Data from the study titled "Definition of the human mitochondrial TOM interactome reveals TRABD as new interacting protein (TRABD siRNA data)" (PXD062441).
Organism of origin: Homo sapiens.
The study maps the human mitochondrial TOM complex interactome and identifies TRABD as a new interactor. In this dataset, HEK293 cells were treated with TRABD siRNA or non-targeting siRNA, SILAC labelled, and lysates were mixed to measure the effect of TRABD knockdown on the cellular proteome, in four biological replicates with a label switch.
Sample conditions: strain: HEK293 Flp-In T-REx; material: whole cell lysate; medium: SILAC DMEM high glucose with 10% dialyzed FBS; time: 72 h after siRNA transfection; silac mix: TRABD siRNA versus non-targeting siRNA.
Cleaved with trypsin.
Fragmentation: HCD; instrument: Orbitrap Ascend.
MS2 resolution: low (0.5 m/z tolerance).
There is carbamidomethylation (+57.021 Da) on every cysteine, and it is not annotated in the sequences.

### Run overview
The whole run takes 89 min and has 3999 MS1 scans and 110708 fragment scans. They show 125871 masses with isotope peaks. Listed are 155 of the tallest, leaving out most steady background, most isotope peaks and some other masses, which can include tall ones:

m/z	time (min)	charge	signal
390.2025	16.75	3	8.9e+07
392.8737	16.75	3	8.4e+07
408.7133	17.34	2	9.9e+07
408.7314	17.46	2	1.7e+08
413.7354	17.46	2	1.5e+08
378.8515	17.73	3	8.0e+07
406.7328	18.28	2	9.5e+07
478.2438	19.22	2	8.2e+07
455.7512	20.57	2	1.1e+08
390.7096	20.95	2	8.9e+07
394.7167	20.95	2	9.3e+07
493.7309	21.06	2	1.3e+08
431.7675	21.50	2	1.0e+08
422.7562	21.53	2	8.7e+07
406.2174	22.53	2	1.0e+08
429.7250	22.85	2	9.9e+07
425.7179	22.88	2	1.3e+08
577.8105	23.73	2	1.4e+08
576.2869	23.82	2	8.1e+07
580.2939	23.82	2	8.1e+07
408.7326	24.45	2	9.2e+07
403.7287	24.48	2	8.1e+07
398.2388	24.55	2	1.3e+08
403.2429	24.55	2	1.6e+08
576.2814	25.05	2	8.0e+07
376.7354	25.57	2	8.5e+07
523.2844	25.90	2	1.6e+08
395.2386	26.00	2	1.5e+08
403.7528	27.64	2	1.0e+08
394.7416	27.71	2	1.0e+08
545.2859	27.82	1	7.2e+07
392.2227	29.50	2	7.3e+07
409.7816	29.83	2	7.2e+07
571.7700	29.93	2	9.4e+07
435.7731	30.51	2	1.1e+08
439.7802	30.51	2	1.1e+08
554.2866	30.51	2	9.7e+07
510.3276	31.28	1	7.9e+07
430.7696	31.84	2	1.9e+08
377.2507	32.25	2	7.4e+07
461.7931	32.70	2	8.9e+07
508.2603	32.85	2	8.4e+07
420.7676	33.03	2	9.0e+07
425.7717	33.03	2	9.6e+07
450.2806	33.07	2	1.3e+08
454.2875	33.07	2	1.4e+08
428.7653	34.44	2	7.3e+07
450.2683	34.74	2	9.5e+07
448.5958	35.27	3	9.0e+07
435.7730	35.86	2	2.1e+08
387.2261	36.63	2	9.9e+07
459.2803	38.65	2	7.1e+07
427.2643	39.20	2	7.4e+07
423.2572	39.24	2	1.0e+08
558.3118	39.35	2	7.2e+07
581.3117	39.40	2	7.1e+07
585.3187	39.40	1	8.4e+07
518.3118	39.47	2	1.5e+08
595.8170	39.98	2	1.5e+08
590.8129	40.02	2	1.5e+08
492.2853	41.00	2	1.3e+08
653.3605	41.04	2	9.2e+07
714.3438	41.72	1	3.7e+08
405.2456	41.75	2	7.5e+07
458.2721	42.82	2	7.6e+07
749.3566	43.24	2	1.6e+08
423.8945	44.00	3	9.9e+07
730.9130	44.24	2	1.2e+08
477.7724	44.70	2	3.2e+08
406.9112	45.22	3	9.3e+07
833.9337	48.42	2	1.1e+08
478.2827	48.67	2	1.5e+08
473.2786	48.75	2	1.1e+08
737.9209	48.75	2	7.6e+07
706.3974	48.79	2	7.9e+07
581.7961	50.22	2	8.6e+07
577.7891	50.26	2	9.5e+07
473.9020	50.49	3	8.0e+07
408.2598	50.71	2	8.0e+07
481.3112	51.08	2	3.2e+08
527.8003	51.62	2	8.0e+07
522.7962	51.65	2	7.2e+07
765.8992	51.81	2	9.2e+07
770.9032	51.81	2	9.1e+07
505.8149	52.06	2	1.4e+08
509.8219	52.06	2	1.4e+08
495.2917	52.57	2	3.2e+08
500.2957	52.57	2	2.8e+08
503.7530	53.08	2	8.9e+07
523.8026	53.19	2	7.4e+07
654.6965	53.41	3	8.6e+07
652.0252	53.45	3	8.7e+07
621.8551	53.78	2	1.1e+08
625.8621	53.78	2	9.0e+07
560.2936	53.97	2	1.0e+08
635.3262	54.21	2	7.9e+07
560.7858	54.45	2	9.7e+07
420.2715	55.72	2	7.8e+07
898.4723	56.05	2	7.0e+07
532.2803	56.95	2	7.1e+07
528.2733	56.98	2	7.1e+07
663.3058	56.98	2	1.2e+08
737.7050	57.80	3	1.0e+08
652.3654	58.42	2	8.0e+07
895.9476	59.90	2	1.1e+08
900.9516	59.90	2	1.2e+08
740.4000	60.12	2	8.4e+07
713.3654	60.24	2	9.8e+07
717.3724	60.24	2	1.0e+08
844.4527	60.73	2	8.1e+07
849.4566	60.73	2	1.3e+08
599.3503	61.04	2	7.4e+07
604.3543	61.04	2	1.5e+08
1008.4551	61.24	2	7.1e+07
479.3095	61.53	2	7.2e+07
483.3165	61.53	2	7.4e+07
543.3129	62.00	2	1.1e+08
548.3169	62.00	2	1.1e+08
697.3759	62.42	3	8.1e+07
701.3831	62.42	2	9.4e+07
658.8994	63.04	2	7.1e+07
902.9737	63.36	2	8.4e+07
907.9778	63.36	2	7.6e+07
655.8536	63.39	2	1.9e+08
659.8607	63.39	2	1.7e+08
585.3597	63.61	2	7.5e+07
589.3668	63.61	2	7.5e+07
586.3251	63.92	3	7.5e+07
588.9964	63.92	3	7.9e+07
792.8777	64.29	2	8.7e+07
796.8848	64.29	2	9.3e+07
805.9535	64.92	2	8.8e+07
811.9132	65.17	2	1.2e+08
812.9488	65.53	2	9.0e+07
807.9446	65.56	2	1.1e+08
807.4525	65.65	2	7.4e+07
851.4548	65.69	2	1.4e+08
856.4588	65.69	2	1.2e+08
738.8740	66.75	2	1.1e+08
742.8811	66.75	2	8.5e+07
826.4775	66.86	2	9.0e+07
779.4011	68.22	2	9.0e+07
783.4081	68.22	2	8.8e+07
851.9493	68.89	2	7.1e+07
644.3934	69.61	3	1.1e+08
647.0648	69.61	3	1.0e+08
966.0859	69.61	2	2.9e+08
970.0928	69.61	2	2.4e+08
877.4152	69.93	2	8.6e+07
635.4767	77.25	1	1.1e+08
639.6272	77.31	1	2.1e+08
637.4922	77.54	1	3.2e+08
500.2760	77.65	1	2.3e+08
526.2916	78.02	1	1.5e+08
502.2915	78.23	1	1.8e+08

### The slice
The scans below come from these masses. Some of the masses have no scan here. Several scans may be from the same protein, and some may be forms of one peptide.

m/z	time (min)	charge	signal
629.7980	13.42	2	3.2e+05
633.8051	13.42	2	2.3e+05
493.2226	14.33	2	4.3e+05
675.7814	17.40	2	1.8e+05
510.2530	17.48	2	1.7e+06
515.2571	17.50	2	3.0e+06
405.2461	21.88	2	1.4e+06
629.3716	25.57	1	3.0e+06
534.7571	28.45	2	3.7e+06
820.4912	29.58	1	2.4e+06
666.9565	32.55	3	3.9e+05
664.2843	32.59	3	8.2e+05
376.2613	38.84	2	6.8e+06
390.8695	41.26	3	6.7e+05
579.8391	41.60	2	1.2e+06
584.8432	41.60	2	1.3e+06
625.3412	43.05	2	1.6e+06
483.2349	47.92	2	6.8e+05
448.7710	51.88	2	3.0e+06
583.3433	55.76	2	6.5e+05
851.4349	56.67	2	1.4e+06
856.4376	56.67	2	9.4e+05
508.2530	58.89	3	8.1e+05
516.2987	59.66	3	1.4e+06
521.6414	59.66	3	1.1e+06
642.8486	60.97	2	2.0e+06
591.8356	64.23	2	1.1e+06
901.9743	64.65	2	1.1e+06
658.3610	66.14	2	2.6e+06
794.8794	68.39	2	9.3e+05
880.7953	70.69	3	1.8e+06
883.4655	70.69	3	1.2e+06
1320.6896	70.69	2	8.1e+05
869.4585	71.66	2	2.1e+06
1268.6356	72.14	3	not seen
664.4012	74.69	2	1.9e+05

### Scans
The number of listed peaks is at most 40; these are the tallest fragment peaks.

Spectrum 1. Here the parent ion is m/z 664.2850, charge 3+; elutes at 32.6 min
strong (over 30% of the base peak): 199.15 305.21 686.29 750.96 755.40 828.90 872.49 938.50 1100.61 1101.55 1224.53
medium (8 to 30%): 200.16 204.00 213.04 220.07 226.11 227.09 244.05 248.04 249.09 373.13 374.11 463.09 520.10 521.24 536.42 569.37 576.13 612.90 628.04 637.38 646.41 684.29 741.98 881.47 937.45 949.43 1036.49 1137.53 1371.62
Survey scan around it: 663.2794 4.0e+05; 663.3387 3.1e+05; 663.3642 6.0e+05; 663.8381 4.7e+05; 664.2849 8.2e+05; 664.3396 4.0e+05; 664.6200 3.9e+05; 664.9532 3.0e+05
Peptide matches:
1. SCSGVEFSTSGHAYTDTGK - 99%
From: Non-selective voltage-gated ion channel VDAC3 (VDAC3, Q9Y277)
Fragment matches: y2 at 204.00 | a2 at 220.07 | b2 at 248.04 | y3 at 305.21 | b4-H2O at 374.11 | y5 at 521.24 | y11^2 at 569.37 | y12^2 at 612.90 | y6 at 684.29 | y13^2 at 686.29 | y14-H2O^2 at 741.98 | y14^2 at 750.96 | y7 at 755.40 | y16^2 at 828.90 | y17^2 at 872.49 | b9-H2O at 937.45 | y9 at 949.43 | y10 at 1036.49 | y11 at 1137.53 | y12 at 1224.53 | y13 at 1371.62

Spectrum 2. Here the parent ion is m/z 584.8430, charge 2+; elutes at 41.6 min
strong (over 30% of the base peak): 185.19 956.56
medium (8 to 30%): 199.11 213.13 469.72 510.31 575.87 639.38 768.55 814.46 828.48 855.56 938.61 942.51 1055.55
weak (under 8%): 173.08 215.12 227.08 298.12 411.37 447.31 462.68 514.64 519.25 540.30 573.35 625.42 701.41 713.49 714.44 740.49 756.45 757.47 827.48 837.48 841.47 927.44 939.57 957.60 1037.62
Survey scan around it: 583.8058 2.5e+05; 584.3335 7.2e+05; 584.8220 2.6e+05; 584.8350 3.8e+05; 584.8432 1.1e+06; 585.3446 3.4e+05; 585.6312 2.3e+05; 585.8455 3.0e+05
Peptide matches:
1. IVTSEEVIIR(+10) - 99%
From: Neuroplastin (NPTN, Q9Y639)
Fragment matches: y1 or a2 at 185.19 | b2 at 213.13 | y2 at 298.12 | y3 at 411.37 | y8-H2O^2 at 469.72 | y4 at 510.31 | precursor-H2O^2 at 575.87 | y5 at 639.38 | b7-H2O at 740.49 | y6 at 768.55 | y7-H2O at 837.48 | y7 at 855.56 | y8-H2O at 938.61 | y8 at 956.56 | y8 iso1 at 957.60 | y9-H2O at 1037.62 | y9 at 1055.55

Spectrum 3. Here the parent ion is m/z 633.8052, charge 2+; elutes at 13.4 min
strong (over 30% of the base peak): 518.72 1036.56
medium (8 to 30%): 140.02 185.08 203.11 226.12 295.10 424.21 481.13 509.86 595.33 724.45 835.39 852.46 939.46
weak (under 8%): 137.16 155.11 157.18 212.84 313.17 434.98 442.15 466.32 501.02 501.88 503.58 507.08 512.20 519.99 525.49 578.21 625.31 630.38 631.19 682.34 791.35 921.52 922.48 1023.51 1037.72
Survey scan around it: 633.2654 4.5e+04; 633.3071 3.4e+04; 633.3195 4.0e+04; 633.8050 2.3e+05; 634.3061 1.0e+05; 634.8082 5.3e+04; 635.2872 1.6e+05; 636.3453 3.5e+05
Peptide matches:
1. ETPSQENGPTAK(+8) - 99%
From: Protein phosphatase 1G (PPM1G, O15355)
Fragment matches: y1-H2O at 137.16 | y1 at 155.11 | a2 at 203.11 | y2 at 226.12 | y4 at 424.21 | y5 at 481.13 | y10-H2O^2 at 509.86 | y10^2 at 518.72 | y6-NH3 at 578.21 | y6 at 595.33 | y7 at 724.45 | y8-NH3 at 835.39 | y8 at 852.46 | y9-H2O at 921.52 | y9 at 939.46 | b10-H2O at 1023.51 | y10 at 1036.56 | y10 iso1 at 1037.72

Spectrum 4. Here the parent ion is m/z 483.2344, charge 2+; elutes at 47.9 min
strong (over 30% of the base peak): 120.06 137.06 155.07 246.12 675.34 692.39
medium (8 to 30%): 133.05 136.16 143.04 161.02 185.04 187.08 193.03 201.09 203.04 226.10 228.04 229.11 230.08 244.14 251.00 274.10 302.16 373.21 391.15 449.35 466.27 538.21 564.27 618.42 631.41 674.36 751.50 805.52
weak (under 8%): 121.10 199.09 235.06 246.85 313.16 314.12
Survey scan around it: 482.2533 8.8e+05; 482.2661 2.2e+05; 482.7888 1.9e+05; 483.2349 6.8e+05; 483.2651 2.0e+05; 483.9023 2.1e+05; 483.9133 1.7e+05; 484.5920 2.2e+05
Peptide matches:
1. CIQDFFK(+8) - 99%
From: Translation initiation factor eIF2 assembly protein (CDC123, O75794)
Fragment matches: immonium F at 120.06 | a1 at 133.05 | y1-H2O at 137.06 | y1 at 155.07 | a2 at 246.12 | b2 at 274.10 | y2 at 302.16 | y3 at 449.35 | y4 at 564.27 | y5-H2O at 674.36 | y5-NH3 at 675.34 | y5 at 692.39 | y6 at 805.52

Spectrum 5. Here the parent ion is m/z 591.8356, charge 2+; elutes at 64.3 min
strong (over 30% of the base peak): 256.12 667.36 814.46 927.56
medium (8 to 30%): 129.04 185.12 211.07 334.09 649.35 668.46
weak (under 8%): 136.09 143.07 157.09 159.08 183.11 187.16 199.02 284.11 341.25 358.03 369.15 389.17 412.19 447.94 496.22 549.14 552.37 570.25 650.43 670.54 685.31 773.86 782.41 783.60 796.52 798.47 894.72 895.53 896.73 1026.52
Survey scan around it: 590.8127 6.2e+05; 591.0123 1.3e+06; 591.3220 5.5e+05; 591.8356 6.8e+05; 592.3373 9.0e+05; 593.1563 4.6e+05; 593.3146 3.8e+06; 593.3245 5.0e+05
Peptide matches:
1. GVVLFPWQAR(+10) - 99%
From: Polymerase delta-interacting protein 2 (POLDIP2, Q9Y2S7)
Fragment matches: a2 at 129.04 | b2 at 157.09 | immonium W at 159.08 | y1 at 185.12 | y2 or b3 at 256.12 | y5^2 at 334.09 | a4 at 341.25 | b4 at 369.15 | y4-H2O at 552.37 | y4 at 570.25 | y5-H2O at 649.35 | y5-H2O iso1 at 650.43 | y5 at 667.36 | y5 iso1 at 668.46 | b7-NH3 at 782.41 | y6 at 814.46 | y7 at 927.56 | y8 at 1026.52

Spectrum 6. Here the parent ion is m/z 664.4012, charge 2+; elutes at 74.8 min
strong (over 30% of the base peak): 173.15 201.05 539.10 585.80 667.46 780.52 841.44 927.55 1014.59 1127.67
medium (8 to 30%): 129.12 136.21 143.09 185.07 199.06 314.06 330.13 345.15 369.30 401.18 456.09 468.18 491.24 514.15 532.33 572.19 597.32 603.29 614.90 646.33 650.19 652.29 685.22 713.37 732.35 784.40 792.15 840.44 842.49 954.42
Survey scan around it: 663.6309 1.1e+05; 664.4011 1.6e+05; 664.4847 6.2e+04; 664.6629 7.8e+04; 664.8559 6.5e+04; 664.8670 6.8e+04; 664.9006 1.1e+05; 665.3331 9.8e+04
Peptide matches:
1. TVLSFLQAVLAR(+10) - 99%
From: Protein MMS22-like (MMS22L, Q6ZRQ5)
Fragment matches: a2 at 173.15 | y1 at 185.07 | b2 at 201.05 | b3 at 314.06 | y3 at 369.30 | b4 at 401.18 | y4 at 468.18 | y5 at 539.10 | y6 at 667.46 | y7 at 780.52 | y8 at 927.55 | y9 at 1014.59 | y10 at 1127.67

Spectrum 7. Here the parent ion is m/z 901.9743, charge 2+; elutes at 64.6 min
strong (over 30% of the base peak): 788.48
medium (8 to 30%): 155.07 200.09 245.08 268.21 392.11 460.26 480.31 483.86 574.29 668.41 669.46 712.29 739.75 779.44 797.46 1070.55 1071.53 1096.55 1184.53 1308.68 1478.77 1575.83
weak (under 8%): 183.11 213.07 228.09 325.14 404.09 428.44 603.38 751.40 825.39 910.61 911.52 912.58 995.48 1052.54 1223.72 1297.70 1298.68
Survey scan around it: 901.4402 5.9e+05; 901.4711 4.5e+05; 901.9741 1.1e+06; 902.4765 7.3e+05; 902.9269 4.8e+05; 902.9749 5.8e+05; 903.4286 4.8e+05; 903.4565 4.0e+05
Peptide matches:
1. NLPPEEQMISALPDIK(+8) - 90%
From: Protein phosphatase 1G (PPM1G, O15355)
Fragment matches: y1 at 155.07 | a2 at 200.09 | b2 at 228.09 | y2 at 268.21 | b3 at 325.14 | b4-H2O at 404.09 | y4 at 480.31 | y13^2 at 739.75 | y7 at 751.40 | y14-H2O^2 at 779.44 | y14^2 at 788.48 | a8 at 911.52 | y9 at 995.48 | b9 at 1052.54 | y13 at 1478.77 | y14 at 1575.83

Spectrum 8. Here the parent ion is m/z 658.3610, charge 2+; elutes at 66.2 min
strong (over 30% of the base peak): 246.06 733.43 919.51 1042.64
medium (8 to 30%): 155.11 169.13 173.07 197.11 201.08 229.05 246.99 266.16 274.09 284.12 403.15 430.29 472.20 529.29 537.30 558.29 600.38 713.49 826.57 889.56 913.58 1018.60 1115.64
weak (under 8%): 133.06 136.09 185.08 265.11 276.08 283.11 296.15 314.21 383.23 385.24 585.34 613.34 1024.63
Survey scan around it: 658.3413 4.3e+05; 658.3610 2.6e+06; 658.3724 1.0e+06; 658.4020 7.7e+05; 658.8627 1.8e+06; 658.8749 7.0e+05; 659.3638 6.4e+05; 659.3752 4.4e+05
Peptide matches:
1. CIESLIAVFQK(+8) - 99%
From: Protein S100-A11 (S100A11, P31949)
Fragment matches: a1 at 133.06 | y1 at 155.11 | a2 at 246.06 | y2-H2O at 265.11 | y2-NH3 at 266.16 | b2 at 274.09 | y2 at 283.11 | b3-H2O at 385.24 | b3 at 403.15 | y3 at 430.29 | b4-H2O at 472.20 | y4 at 529.29 | b5-H2O at 585.34 | y5 at 600.38 | y6 at 713.49 | y7 at 826.57 | y8 at 913.58 | y9-H2O at 1024.63 | y9 at 1042.64

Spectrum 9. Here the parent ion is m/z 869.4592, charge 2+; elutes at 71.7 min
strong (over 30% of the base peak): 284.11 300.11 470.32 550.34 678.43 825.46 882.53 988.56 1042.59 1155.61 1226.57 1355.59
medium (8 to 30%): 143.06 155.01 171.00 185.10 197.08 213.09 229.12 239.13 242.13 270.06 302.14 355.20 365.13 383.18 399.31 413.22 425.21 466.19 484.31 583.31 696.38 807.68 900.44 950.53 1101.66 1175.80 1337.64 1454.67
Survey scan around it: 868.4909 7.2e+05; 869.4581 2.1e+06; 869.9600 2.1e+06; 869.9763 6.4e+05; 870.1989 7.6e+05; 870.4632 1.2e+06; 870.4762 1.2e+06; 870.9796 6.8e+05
Peptide matches:
1. IGLVEALCGFQFTFK(+8) - 99%
From: DnaJ homolog subfamily A member 2 (DNAJA2, O60884)
Fragment matches: a2 at 143.06 | y1 at 155.01 | b2 at 171.00 | b3 at 284.11 | y2 at 302.14 | a4 at 355.20 | b4-H2O at 365.13 | b4 at 383.18 | a5 at 484.31 | y4 at 550.34 | b6 at 583.31 | y5 at 678.43 | b7 at 696.38 | y6 at 825.46 | y7 at 882.53 | y8 at 1042.59 | y9 at 1155.61 | y10 at 1226.57 | y11-H2O at 1337.64 | y11 at 1355.59 | y12 at 1454.67

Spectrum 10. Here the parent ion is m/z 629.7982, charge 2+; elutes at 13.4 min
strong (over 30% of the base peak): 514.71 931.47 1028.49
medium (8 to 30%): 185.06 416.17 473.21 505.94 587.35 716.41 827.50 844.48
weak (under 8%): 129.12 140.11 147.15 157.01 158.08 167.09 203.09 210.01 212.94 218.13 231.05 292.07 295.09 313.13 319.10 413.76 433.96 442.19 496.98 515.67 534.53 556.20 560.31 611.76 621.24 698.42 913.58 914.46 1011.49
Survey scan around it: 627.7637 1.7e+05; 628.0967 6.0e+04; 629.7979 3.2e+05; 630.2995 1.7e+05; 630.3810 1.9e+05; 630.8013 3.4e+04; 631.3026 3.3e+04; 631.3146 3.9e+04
Compared with scan 3, this peptide measures about 8.01 Da lighter. Moved by the same mass: scan 3's y1 to 147.15, y2 to 218.13, y4 to 416.17, y5 to 473.21, y6 to 587.35.
Peptide matches:
1. ETPSQENGPTAK - 99%
From: Protein phosphatase 1G (PPM1G, O15355)
Fragment matches: y1-H2O at 129.12 | y1 at 147.15 | a2 at 203.09 | y2 at 218.13 | b2 at 231.05 | y3 at 319.10 | y4 at 416.17 | y5 at 473.21 | y10-H2O^2 at 505.94 | y10^2 at 514.71 | y6 at 587.35 | y7-H2O at 698.42 | y7 at 716.41 | y8-NH3 at 827.50 | y8 at 844.48 | y9-H2O at 913.58 | y9 at 931.47 | y10-NH3 at 1011.49 | y10 at 1028.49

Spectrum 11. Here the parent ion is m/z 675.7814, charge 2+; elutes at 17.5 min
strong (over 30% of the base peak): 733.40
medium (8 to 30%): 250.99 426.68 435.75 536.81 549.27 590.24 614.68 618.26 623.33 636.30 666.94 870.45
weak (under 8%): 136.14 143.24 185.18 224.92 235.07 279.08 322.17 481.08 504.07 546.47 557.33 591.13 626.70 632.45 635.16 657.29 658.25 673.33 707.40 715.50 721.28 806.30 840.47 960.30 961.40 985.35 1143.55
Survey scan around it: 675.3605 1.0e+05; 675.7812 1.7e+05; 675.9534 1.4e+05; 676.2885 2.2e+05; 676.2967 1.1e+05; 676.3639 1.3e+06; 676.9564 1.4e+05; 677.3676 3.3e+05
Peptide matches:
1. DYSDHPSGGSYR(+10) - 99%
From: RNA-binding motif protein, X chromosome (RBMX, P38159) (or a close relative)
Fragment matches: immonium Y at 136.14 | y1 at 185.18 | a2 at 250.99 | b2 at 279.08 | y8-H2O^2 at 426.68 | y8^2 at 435.75 | b4 at 481.08 | y10^2 at 536.81 | y5 at 549.27 | a5 at 590.24 | b5 at 618.26 | y6 at 636.30 | precursor-H2O^2 at 666.94 | y7 at 733.40 | y8 at 870.45 | b10-H2O at 985.35

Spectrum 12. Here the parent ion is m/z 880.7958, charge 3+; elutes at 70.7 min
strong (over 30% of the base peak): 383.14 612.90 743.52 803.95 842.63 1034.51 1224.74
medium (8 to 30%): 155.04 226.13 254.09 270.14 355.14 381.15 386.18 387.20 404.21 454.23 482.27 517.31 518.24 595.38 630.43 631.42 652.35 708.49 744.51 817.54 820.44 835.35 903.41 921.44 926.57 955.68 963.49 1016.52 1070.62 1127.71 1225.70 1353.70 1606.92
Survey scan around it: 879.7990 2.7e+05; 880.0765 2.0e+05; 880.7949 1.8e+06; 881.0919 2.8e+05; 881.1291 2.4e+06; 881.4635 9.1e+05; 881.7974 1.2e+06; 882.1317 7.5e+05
Peptide matches:
1. ITFTGEADQAPGVEPGDIVLLLQEK - 99%
From: DnaJ homolog subfamily A member 2 (DNAJA2, O60884)
Fragment matches: y3-H2O at 386.18 | y3 at 404.21 | b9^2 at 482.27 | y4 at 517.31 | y4 iso1 at 518.24 | y11^2 at 612.90 | y5 at 630.43 | y5 iso1 at 631.42 | y6 at 743.52 | y6 iso1 at 744.51 | y15^2 at 803.95 | b8 at 835.35 | y7 at 842.63 | y17^2 at 903.41 | y8 at 955.68 | b9 at 963.49 | b10-H2O at 1016.52 | b10 at 1034.51 | y9 at 1070.62 | y10 at 1127.71 | y11 at 1224.74 | y11 iso1 at 1225.70 | y12 at 1353.70 | y15 at 1606.92

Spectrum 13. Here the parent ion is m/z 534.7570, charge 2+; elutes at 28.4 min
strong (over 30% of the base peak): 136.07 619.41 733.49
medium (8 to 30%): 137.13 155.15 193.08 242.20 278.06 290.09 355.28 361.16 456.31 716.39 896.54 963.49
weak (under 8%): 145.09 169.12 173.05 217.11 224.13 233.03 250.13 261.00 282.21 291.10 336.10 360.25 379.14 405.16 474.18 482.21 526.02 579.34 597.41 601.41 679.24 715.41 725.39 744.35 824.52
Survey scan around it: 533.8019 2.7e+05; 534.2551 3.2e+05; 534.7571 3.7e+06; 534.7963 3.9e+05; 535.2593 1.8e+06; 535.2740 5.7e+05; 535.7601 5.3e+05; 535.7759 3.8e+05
Peptide matches:
1. DGYNYTLSK(+8) - 99%
From: Protein S100-A11 (S100A11, P31949)
Fragment matches: immonium Y at 136.07 | a2 at 145.09 | y1 at 155.15 | b2 at 173.05 | y2-H2O at 224.13 | y2 at 242.20 | b3 at 336.10 | y3 at 355.28 | y4 at 456.31 | precursor-H2O^2 at 526.02 | y5-H2O at 601.41 | y5 at 619.41 | y6-H2O at 715.41 | y6-NH3 at 716.39 | y6 at 733.49 | y7 at 896.54

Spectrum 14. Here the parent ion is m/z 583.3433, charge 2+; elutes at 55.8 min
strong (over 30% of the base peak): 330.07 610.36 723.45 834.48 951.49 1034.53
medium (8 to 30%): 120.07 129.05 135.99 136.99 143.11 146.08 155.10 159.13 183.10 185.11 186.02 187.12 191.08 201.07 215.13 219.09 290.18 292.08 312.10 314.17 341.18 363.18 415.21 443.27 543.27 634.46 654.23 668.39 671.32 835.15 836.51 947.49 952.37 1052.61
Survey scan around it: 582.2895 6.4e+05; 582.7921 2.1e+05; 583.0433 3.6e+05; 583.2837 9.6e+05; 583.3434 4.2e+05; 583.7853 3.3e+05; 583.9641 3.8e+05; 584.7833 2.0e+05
Peptide matches:
1. ITDLLPNITR(+10) - 99%
From: Man(5)GlcNAc(2)-PP-dolichol translocation protein RFT1 (RFT1, Q96AA3)
Fragment matches: y1 at 185.11 | a2 at 187.12 | b2 at 215.13 | b3-H2O at 312.10 | b3 at 330.07 | a4 at 415.21 | b4 at 443.27 | y5 at 610.36 | y6 at 723.45 | y7 at 836.51 | y8 at 951.49 | y8 iso1 at 952.37 | y9 at 1052.61

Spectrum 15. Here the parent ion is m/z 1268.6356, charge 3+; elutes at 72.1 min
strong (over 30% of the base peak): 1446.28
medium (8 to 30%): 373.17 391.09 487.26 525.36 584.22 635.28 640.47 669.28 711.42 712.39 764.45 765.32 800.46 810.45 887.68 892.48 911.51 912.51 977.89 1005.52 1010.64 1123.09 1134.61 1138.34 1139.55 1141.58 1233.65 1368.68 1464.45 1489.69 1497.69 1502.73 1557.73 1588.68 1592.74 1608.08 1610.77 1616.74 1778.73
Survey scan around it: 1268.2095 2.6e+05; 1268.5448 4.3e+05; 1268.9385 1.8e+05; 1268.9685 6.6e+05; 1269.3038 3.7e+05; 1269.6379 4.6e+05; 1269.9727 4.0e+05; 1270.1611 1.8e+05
Peptide matches:
1. LSELEDLLPSR(+10)PEVPNIIGETEEVELQEFDSTR(+10) - 90%
From: DnaJ homolog subfamily A member 2 (DNAJA2, O60884)
Fragment matches: y3 at 373.17 | y5 at 635.28 | b6-H2O at 669.28 | y6 at 764.45 | b7 at 800.46 | y7 at 892.48 | y8 at 1005.52 | b9 at 1010.64 | y9 at 1134.61 | y10 at 1233.65 | y25^2 at 1446.28 | b13 at 1489.69 | y26^2 at 1502.73 | y13 at 1592.74 | y28-H2O^2 at 1608.08 | y28^2 at 1616.74 | y15 at 1778.73

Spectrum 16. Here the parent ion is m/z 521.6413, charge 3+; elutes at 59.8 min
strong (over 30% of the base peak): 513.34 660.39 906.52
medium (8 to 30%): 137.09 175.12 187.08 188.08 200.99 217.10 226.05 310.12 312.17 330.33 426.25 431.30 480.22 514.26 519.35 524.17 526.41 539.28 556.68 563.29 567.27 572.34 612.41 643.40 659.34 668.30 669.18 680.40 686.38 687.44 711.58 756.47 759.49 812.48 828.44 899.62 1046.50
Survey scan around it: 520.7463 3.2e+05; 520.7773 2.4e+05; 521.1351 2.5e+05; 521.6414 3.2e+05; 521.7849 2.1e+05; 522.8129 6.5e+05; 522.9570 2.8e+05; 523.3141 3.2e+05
Peptide matches:
1. LTLDTIFVPNTGK(+8)K(+8) - 90%
From: Non-selective voltage-gated ion channel VDAC3 (VDAC3, Q9Y277)
Fragment matches: y1-H2O at 137.09 | a2 at 187.08 | b3-H2O at 310.12 | y3-H2O at 330.33 | y4-H2O at 431.30 | y5 at 563.29 | y6-NH3 at 643.40 | y6 at 660.39 | y7 at 759.49 | y8 at 906.52

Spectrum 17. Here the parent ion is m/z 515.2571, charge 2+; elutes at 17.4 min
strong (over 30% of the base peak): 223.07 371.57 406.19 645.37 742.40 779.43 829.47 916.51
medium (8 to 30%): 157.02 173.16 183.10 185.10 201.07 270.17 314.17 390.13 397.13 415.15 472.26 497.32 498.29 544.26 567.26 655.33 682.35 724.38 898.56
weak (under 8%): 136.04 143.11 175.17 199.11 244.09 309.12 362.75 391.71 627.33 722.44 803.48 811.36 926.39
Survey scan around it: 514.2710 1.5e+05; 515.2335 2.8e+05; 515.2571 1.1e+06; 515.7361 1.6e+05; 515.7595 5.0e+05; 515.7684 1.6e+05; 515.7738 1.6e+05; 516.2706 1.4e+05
Peptide matches:
1. ISSPTETER(+10) - 99%
From: Protein S100-A11 (S100A11, P31949)
Fragment matches: a2 at 173.16 | b2-H2O at 183.10 | y1 at 185.10 | b2 at 201.07 | b3-H2O at 270.17 | y2 at 314.17 | y6-H2O^2 at 362.75 | y6^2 at 371.57 | y3-H2O at 397.13 | y3 at 415.15 | y4 at 544.26 | y5-H2O at 627.33 | y5 at 645.37 | y6-H2O at 724.38 | y6 at 742.40 | y7-H2O at 811.36 | y7 at 829.47 | y8-H2O at 898.56 | y8 at 916.51

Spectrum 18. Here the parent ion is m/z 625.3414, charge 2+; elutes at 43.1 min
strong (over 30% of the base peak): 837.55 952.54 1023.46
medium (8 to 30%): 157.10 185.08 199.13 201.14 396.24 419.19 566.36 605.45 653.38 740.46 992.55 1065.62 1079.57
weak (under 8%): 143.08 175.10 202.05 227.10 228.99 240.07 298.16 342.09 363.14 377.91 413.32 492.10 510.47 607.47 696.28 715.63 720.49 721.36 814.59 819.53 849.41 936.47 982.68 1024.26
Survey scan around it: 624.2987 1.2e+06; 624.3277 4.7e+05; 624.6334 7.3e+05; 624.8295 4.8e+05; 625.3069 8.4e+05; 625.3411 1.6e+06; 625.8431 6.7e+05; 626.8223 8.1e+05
Peptide matches:
1. ALIDPSSGLPNR(+10) - 99%
From: Proteasome inhibitor PI31 subunit (PSMF1, Q92530)
Fragment matches: a2 at 157.10 | y1 or b2 at 185.08 | b3 at 298.16 | y3 at 396.24 | b4 at 413.32 | y8^2 at 419.19 | b5 at 510.47 | y5 at 566.36 | y6 at 653.38 | y7 at 740.46 | y8-H2O at 819.53 | y8 at 837.55 | y9 at 952.54 | y10 or b11 at 1065.62

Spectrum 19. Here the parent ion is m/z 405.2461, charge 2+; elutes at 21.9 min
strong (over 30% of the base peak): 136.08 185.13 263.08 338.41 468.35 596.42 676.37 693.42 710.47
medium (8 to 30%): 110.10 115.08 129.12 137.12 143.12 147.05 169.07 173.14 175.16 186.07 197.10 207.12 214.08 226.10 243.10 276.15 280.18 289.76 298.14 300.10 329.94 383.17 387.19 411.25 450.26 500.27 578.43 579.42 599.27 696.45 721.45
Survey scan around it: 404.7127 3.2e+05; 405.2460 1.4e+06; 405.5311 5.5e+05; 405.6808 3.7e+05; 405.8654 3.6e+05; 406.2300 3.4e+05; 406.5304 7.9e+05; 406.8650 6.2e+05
Peptide matches:
1. VNQGLIR(+10) - 99%
From: Serine/threonine-protein phosphatase 2A activator (PTPA, Q15257)
Fragment matches: y1 at 185.13 | b2-NH3 at 197.10 | b2 at 214.08 | y2-H2O at 280.18 | y2 at 298.14 | y3 at 411.25 | y4 at 468.35 | y5 at 596.42 | y6-NH3 at 693.42 | y6 at 710.47

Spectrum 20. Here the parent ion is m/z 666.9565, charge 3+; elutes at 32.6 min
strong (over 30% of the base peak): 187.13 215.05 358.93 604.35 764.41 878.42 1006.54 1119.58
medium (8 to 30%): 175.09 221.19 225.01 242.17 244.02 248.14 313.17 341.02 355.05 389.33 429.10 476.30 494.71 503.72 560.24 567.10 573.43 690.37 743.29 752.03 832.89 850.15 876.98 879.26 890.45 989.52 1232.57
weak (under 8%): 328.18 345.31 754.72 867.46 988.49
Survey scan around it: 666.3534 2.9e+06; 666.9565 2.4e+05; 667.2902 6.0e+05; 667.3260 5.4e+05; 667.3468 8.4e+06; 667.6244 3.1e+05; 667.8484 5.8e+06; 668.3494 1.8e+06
Relative to scan 1, the neutral mass is about 8.01 Da heavier. Recurring here: scan 1's b2. Shifted by that mass, divided by the ion's charge: scan 1's y3 to 313.17, y11^2 to 573.43, y12 to 1232.57, y13^2 to 690.37, y14^2 to 754.72.
Peptide matches:
1. SCSGVEFSTSGHAYTDTGK(+8) - 70%
From: Non-selective voltage-gated ion channel VDAC3 (VDAC3, Q9Y277), if the peptide is right
Fragment matches: y4^2 at 215.05 | b2 at 248.14 | y3 at 313.17 | y14^3 at 503.72 | y11^2 at 573.43 | y13^2 at 690.37 | y14^2 at 754.72 | y16^2 at 832.89 | y17-H2O^2 at 867.46 | y12 at 1232.57

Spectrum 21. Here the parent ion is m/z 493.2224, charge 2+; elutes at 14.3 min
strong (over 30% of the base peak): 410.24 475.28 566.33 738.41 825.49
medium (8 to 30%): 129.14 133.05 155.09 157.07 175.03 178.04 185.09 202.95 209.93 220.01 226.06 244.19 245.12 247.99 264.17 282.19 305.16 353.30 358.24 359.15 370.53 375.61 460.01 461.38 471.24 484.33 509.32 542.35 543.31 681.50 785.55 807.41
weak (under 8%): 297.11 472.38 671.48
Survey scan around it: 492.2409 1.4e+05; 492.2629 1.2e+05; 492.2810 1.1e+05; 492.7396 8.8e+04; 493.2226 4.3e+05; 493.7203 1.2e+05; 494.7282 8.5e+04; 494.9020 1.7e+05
Peptide matches:
1. CSGDGVGAPR(+10) - 99%
From: Protein phosphatase 1G (PPM1G, O15355)
Fragment matches: a1 at 133.05 | y1 at 185.09 | a2 at 220.01 | b2 at 247.99 | y2-H2O at 264.17 | y2 at 282.19 | b3 at 305.16 | y3 at 353.30 | y4 at 410.24 | precursor-H2O^2 at 484.33 | y5 at 509.32 | y6 at 566.33 | y7 at 681.50 | y8 at 738.41 | y9-H2O at 807.41 | y9 at 825.49

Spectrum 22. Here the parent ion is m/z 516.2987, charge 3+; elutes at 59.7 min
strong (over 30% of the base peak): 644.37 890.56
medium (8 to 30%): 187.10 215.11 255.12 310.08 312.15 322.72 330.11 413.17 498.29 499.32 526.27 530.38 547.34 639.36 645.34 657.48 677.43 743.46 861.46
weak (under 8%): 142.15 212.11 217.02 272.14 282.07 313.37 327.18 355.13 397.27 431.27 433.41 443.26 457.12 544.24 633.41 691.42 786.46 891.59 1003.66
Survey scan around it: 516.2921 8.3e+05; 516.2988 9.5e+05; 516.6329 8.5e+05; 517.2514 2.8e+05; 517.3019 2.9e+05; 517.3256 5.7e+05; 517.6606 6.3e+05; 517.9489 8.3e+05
Compared with scan 16, the neutral mass is about 16.03 Da lighter. Moved by the same mass: scan 16's y5 to 547.34, y6 to 644.37, y7 to 743.46, y8 to 890.56.
Peptide matches:
1. LTLDTIFVPNTGKK - 99%
From: Non-selective voltage-gated ion channel VDAC3 (VDAC3, Q9Y277)
Fragment matches: a2 at 187.10 | b2 at 215.11 | y6^2 at 322.72 | y4 at 433.41 | b4 at 443.26 | b5-H2O at 526.27 | y5-NH3 at 530.38 | b5 at 544.24 | y5 at 547.34 | b6-H2O at 639.36 | y6 at 644.37 | y6 iso1 at 645.34 | b6 at 657.48 | y7 at 743.46 | b7-H2O at 786.46 | y8 at 890.56 | y8 iso1 at 891.59 | y9 at 1003.66

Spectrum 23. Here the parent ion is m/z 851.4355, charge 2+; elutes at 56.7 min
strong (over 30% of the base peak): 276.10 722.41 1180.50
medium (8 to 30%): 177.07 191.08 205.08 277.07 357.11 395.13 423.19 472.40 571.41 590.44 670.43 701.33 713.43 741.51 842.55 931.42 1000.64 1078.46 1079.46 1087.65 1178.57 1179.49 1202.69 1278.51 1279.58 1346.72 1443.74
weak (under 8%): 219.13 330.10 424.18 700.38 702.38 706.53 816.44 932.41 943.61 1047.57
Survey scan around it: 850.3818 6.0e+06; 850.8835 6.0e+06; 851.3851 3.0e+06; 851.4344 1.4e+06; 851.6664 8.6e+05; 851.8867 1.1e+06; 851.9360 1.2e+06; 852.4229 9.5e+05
Peptide matches:
1. EEPGSDSGTTAVVALIR - 99%
From: Protein phosphatase 1G (PPM1G, O15355)
Fragment matches: b4-H2O at 395.13 | y4 at 472.40 | y5 at 571.41 | y6 at 670.43 | y15-H2O^2 at 713.43 | y15^2 at 722.41 | y7 at 741.51 | y9 at 943.61 | y10 at 1000.64 | y11 at 1087.65 | y12 at 1202.69 | y14 at 1346.72 | y15 at 1443.74

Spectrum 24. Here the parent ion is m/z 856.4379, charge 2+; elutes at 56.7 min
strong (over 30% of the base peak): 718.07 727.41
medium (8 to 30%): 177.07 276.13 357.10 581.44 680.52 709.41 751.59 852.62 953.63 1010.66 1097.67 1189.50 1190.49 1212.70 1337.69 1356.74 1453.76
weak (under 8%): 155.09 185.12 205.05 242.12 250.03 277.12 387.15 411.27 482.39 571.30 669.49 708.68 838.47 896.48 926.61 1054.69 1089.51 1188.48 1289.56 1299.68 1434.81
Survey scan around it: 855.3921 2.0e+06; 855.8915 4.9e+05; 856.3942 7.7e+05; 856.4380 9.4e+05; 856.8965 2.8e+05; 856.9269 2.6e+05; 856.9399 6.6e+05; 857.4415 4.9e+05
Compared with scan 23, this peptide measures about 10.00 Da heavier. Shifted by that mass: that scan's y4 to 482.39, y5 to 581.44, y6 to 680.52, y7 to 751.59, y9 to 953.63.
Peptide matches:
1. EEPGSDSGTTAVVALIR(+10) - 99%
From: Protein phosphatase 1G (PPM1G, O15355)
Fragment matches: y1 at 185.12 | b2-NH3 at 242.12 | y3 at 411.27 | y4 at 482.39 | y5 at 581.44 | y6 at 680.52 | y15^2 at 727.41 | y7 at 751.59 | y8 at 852.62 | y9 at 953.63 | y10 at 1010.66 | y11 at 1097.67 | y12 at 1212.70 | y13 at 1299.68 | y14 at 1356.74 | y15 at 1453.76

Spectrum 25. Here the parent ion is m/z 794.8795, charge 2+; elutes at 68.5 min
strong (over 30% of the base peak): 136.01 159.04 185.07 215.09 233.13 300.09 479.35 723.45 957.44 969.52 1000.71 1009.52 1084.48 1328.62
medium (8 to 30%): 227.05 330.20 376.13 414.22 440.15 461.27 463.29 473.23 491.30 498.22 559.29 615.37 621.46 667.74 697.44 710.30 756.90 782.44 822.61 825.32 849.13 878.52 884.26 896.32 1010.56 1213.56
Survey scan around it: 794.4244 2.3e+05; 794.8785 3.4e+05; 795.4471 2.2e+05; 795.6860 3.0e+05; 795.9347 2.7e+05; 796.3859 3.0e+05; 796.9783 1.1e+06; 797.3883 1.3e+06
Peptide matches:
1. FLDEDFVFDIYR(+10) - 99%
From: Translation initiation factor eIF2 assembly protein (CDC123, O75794)
Fragment matches: immonium Y at 136.01 | y1 at 185.07 | a2 at 233.13 | y2-H2O at 330.20 | b3 at 376.13 | y3 at 461.27 | y4-NH3 at 559.29 | y5 at 723.45 | y6 at 822.61 | y7 at 969.52 | y8 at 1084.48 | y9 at 1213.56 | y10 at 1328.62

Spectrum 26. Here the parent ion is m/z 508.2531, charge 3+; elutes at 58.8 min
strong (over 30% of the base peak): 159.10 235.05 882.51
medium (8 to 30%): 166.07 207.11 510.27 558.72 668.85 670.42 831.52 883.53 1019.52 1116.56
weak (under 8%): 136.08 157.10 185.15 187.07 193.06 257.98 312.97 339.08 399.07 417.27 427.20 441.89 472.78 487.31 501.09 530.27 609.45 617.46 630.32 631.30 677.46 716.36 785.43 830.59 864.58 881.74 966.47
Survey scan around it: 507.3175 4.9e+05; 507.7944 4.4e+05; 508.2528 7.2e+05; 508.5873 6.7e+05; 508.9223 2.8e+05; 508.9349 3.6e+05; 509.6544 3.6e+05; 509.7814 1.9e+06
Peptide matches:
1. SVGYPHPDWIWR(+10) - 99%
From: Neuroplastin (NPTN, Q9Y639)
Fragment matches: immonium Y at 136.08 | immonium W at 159.10 | y1 at 185.15 | b2 at 187.07 | y6^2 at 441.89 | y7^2 at 510.27 | y8^2 at 558.72 | y9-H2O^2 at 631.30 | y10^2 at 668.85 | y4 at 670.42 | y5 at 785.43 | y6 at 882.51 | y6 iso1 at 883.53 | y7 at 1019.52 | y8 at 1116.56

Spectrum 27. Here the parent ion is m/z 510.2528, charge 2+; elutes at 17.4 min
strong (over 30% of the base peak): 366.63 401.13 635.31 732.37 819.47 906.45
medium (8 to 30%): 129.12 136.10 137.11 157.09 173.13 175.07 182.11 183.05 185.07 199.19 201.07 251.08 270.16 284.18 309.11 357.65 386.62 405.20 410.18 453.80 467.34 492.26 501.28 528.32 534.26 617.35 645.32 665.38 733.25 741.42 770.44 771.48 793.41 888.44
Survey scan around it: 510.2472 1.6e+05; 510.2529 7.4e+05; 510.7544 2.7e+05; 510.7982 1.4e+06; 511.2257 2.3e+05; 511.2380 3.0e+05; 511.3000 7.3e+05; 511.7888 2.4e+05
Relative to scan 17, the neutral mass is about 10.01 Da lighter. Shared peaks include scan 17's b2. Moved by the same mass: scan 17's y1 to 175.07, y3 to 405.20, y4 to 534.26, y5 to 635.31, y6 to 732.37.
Peptide matches:
1. ISSPTETER - 99%
From: Protein S100-A11 (S100A11, P31949)
Fragment matches: y1-H2O at 157.09 | a2 at 173.13 | y1 at 175.07 | b2-H2O at 183.05 | b2 at 201.07 | b3-H2O at 270.16 | y6^2 at 366.63 | y3 at 405.20 | y7^2 at 410.18 | y8^2 at 453.80 | precursor-H2O^2 at 501.28 | y4 at 534.26 | y5 at 635.31 | y6 at 732.37 | y6 iso1 at 733.25 | y7 at 819.47 | y8-H2O at 888.44 | y8 at 906.45

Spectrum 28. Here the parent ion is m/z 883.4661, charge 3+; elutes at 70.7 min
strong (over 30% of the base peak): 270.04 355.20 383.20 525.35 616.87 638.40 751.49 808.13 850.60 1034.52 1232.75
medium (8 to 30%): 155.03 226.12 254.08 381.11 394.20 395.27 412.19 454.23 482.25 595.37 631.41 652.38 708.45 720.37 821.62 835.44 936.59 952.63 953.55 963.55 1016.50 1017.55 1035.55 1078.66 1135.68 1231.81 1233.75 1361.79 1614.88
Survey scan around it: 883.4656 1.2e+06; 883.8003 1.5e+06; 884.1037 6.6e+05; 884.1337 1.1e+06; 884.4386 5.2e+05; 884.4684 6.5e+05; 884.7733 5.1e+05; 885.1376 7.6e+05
Relative to scan 12, the neutral mass is about 8.01 Da heavier. Recurring here: scan 12's b8 and b10. Shifted by that mass: scan 12's y3 to 412.19, y4 to 525.35, y5 to 638.40, y6 to 751.49, y7 to 850.60.
Peptide matches:
1. ITFTGEADQAPGVEPGDIVLLLQEK(+8) - 99%
From: DnaJ homolog subfamily A member 2 (DNAJA2, O60884)
Fragment matches: y1 at 155.03 | y3-H2O at 394.20 | y3-NH3 at 395.27 | y3 at 412.19 | b9^2 or y8^2 at 482.25 | y4 at 525.35 | y11^2 at 616.87 | b6-H2O at 631.41 | y5 at 638.40 | b7 at 720.37 | y6 at 751.49 | y15^2 at 808.13 | b8 at 835.44 | y7 at 850.60 | y8 or b9 at 963.55 | b10-H2O at 1016.50 | b10-H2O iso1 at 1017.55 | b10 at 1034.52 | b10 iso1 at 1035.55 | y9 at 1078.66 | y10 at 1135.68 | y11 at 1232.75 | y11 iso1 at 1233.75 | y12 at 1361.79 | y15 at 1614.88

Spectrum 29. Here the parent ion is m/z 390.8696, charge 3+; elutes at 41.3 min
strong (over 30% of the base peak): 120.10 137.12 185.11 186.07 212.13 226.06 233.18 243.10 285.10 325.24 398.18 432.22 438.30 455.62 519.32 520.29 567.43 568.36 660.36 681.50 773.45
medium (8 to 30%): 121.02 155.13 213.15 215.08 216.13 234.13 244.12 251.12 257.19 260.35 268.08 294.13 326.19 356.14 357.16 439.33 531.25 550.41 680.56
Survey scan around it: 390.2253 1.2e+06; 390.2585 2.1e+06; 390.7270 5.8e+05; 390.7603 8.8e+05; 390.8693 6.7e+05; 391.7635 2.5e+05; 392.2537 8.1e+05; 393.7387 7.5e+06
Peptide matches:
1. IFHLEVCSR(+10) - 99%
From: Signal transducing adapter molecule 1 (STAM, Q92783) (or a close relative)
Fragment matches: immonium F at 120.10 | y1 at 185.11 | a2 at 233.18 | y4-H2O^2 at 257.19 | b3 at 398.18 | y3 at 432.22 | y7^2 at 455.62 | y4 at 531.25 | y5 at 660.36 | y6 at 773.45

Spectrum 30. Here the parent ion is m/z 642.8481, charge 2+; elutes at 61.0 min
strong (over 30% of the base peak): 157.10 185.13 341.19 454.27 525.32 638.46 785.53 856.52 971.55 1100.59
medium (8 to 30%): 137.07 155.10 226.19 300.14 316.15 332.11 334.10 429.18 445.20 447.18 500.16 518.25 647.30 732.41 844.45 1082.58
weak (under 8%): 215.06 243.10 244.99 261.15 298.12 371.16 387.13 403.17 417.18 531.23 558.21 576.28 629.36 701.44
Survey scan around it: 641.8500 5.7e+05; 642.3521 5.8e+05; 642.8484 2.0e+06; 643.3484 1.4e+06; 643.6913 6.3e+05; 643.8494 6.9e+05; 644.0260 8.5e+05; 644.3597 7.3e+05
Peptide matches:
1. ALEDAFLAIDAK(+8) - 99%
From: Protein phosphatase 1G (PPM1G, O15355)
Fragment matches: y1-H2O at 137.07 | y1 at 155.10 | a2 at 157.10 | b2 at 185.13 | y2 at 226.19 | y3 at 341.19 | b4 at 429.18 | y4 at 454.27 | b5 at 500.16 | y5 at 525.32 | b6-H2O at 629.36 | y6 at 638.46 | b6 at 647.30 | a7 at 732.41 | y7 at 785.53 | y8 at 856.52 | y9 at 971.55 | y10-H2O at 1082.58 | y10 at 1100.59

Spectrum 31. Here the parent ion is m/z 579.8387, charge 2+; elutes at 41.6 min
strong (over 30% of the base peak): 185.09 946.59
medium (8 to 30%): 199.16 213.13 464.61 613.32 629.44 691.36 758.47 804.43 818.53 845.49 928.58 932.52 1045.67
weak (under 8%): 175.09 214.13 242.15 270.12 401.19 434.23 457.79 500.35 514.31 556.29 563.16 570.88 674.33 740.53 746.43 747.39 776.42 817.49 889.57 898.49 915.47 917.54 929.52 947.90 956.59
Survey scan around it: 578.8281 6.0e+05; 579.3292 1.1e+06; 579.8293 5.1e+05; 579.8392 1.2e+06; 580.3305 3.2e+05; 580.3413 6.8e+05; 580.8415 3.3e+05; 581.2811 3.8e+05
Relative to scan 2, this peptide measures about 10.01 Da lighter. Recurring here: that scan's b2. Moved by the same mass: scan 2's y4 to 500.35, y5 to 629.44, y6 to 758.47, y7 to 845.49, y8 to 946.59.
Peptide matches:
1. IVTSEEVIIR - 99%
From: Neuroplastin (NPTN, Q9Y639)
Fragment matches: y1 at 175.09 | a2 at 185.09 | b2 at 213.13 | y2-H2O at 270.12 | y4 at 500.35 | y9-H2O^2 at 514.31 | precursor-H2O^2 at 570.88 | y5 at 629.44 | y6 at 758.47 | y7 at 845.49 | y8-H2O at 928.58 | y8 at 946.59 | a9 at 956.59 | y9 at 1045.67

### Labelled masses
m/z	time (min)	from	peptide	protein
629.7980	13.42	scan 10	ETPSQENGPTAK	PPM1G
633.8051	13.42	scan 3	ETPSQENGPTAK(+8)	PPM1G
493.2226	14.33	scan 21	CSGDGVGAPR(+10)	PPM1G
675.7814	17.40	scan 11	DYSDHPSGGSYR(+10)	RBMX (or a close relative)
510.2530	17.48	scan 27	ISSPTETER	S100A11
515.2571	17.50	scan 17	ISSPTETER(+10)	S100A11
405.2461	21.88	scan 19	VNQGLIR(+10)	PTPA
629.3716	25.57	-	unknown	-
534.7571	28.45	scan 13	DGYNYTLSK(+8)	S100A11
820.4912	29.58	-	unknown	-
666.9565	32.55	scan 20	SCSGVEFSTSGHAYTDTGK(+8) (uncertain)	VDAC3, if the peptide is right
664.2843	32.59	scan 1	SCSGVEFSTSGHAYTDTGK	VDAC3
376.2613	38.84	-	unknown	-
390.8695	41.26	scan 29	IFHLEVCSR(+10)	STAM (or a close relative)
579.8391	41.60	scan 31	IVTSEEVIIR	NPTN
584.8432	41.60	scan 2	IVTSEEVIIR(+10)	NPTN
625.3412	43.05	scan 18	ALIDPSSGLPNR(+10)	PSMF1
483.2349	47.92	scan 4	CIQDFFK(+8)	CDC123
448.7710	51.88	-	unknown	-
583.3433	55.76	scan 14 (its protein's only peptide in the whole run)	ITDLLPNITR(+10)	RFT1 (rests on one peptide)
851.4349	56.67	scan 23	EEPGSDSGTTAVVALIR	PPM1G
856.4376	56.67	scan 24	EEPGSDSGTTAVVALIR(+10)	PPM1G
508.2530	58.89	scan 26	SVGYPHPDWIWR(+10)	NPTN
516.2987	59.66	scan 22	LTLDTIFVPNTGKK	VDAC3
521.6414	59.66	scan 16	LTLDTIFVPNTGK(+8)K(+8)	VDAC3
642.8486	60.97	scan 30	ALEDAFLAIDAK(+8)	PPM1G
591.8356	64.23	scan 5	GVVLFPWQAR(+10)	POLDIP2
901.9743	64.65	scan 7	NLPPEEQMISALPDIK(+8)	PPM1G
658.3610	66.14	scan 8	CIESLIAVFQK(+8)	S100A11
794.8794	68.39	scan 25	FLDEDFVFDIYR(+10)	CDC123
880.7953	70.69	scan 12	ITFTGEADQAPGVEPGDIVLLLQEK	DNAJA2
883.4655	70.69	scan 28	ITFTGEADQAPGVEPGDIVLLLQEK(+8)	DNAJA2
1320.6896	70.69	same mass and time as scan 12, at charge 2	ITFTGEADQAPGVEPGDIVLLLQEK	DNAJA2
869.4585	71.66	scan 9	IGLVEALCGFQFTFK(+8)	DNAJA2
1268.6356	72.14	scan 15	LSELEDLLPSR(+10)PEVPNIIGETEEVELQEFDSTR(+10)	DNAJA2
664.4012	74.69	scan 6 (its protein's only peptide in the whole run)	TVLSFLQAVLAR(+10)	MMS22L (rests on one peptide)

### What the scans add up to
- Scans 1, 16 and 22: 2 peptides of Non-selective voltage-gated ion channel VDAC3 (VDAC3, Q9Y277). These scans cover residues 35-53 and 97-110 of its 283 residues. Scan 20 may belong here too.
- Scans 2, 26 and 31: 2 peptides of Neuroplastin (NPTN, Q9Y639). These scans cover residues 150-159 and 261-272 of its 398 residues.
- Scans 3, 7, 10, 21, 23, 24 and 30: 5 peptides of Protein phosphatase 1G (PPM1G, O15355). These scans cover residues 13-22, 93-104, 198-209, 321-337 and 410-425 of its 546 residues.
- Scans 4 and 25: 2 peptides of Translation initiation factor eIF2 assembly protein (CDC123, O75794). These scans cover residues 212-218 and 225-236 of its 336 residues.
- Scans 8, 13, 17 and 27: 3 peptides of Protein S100-A11 (S100A11, P31949). These scans cover residues 4-23 and 28-36 of its 105 residues.
- Scans 9, 12, 15 and 28: 3 peptides of DnaJ homolog subfamily A member 2 (DNAJA2, O60884). These scans cover residues 231-255, 273-287 and 348-380 of its 412 residues.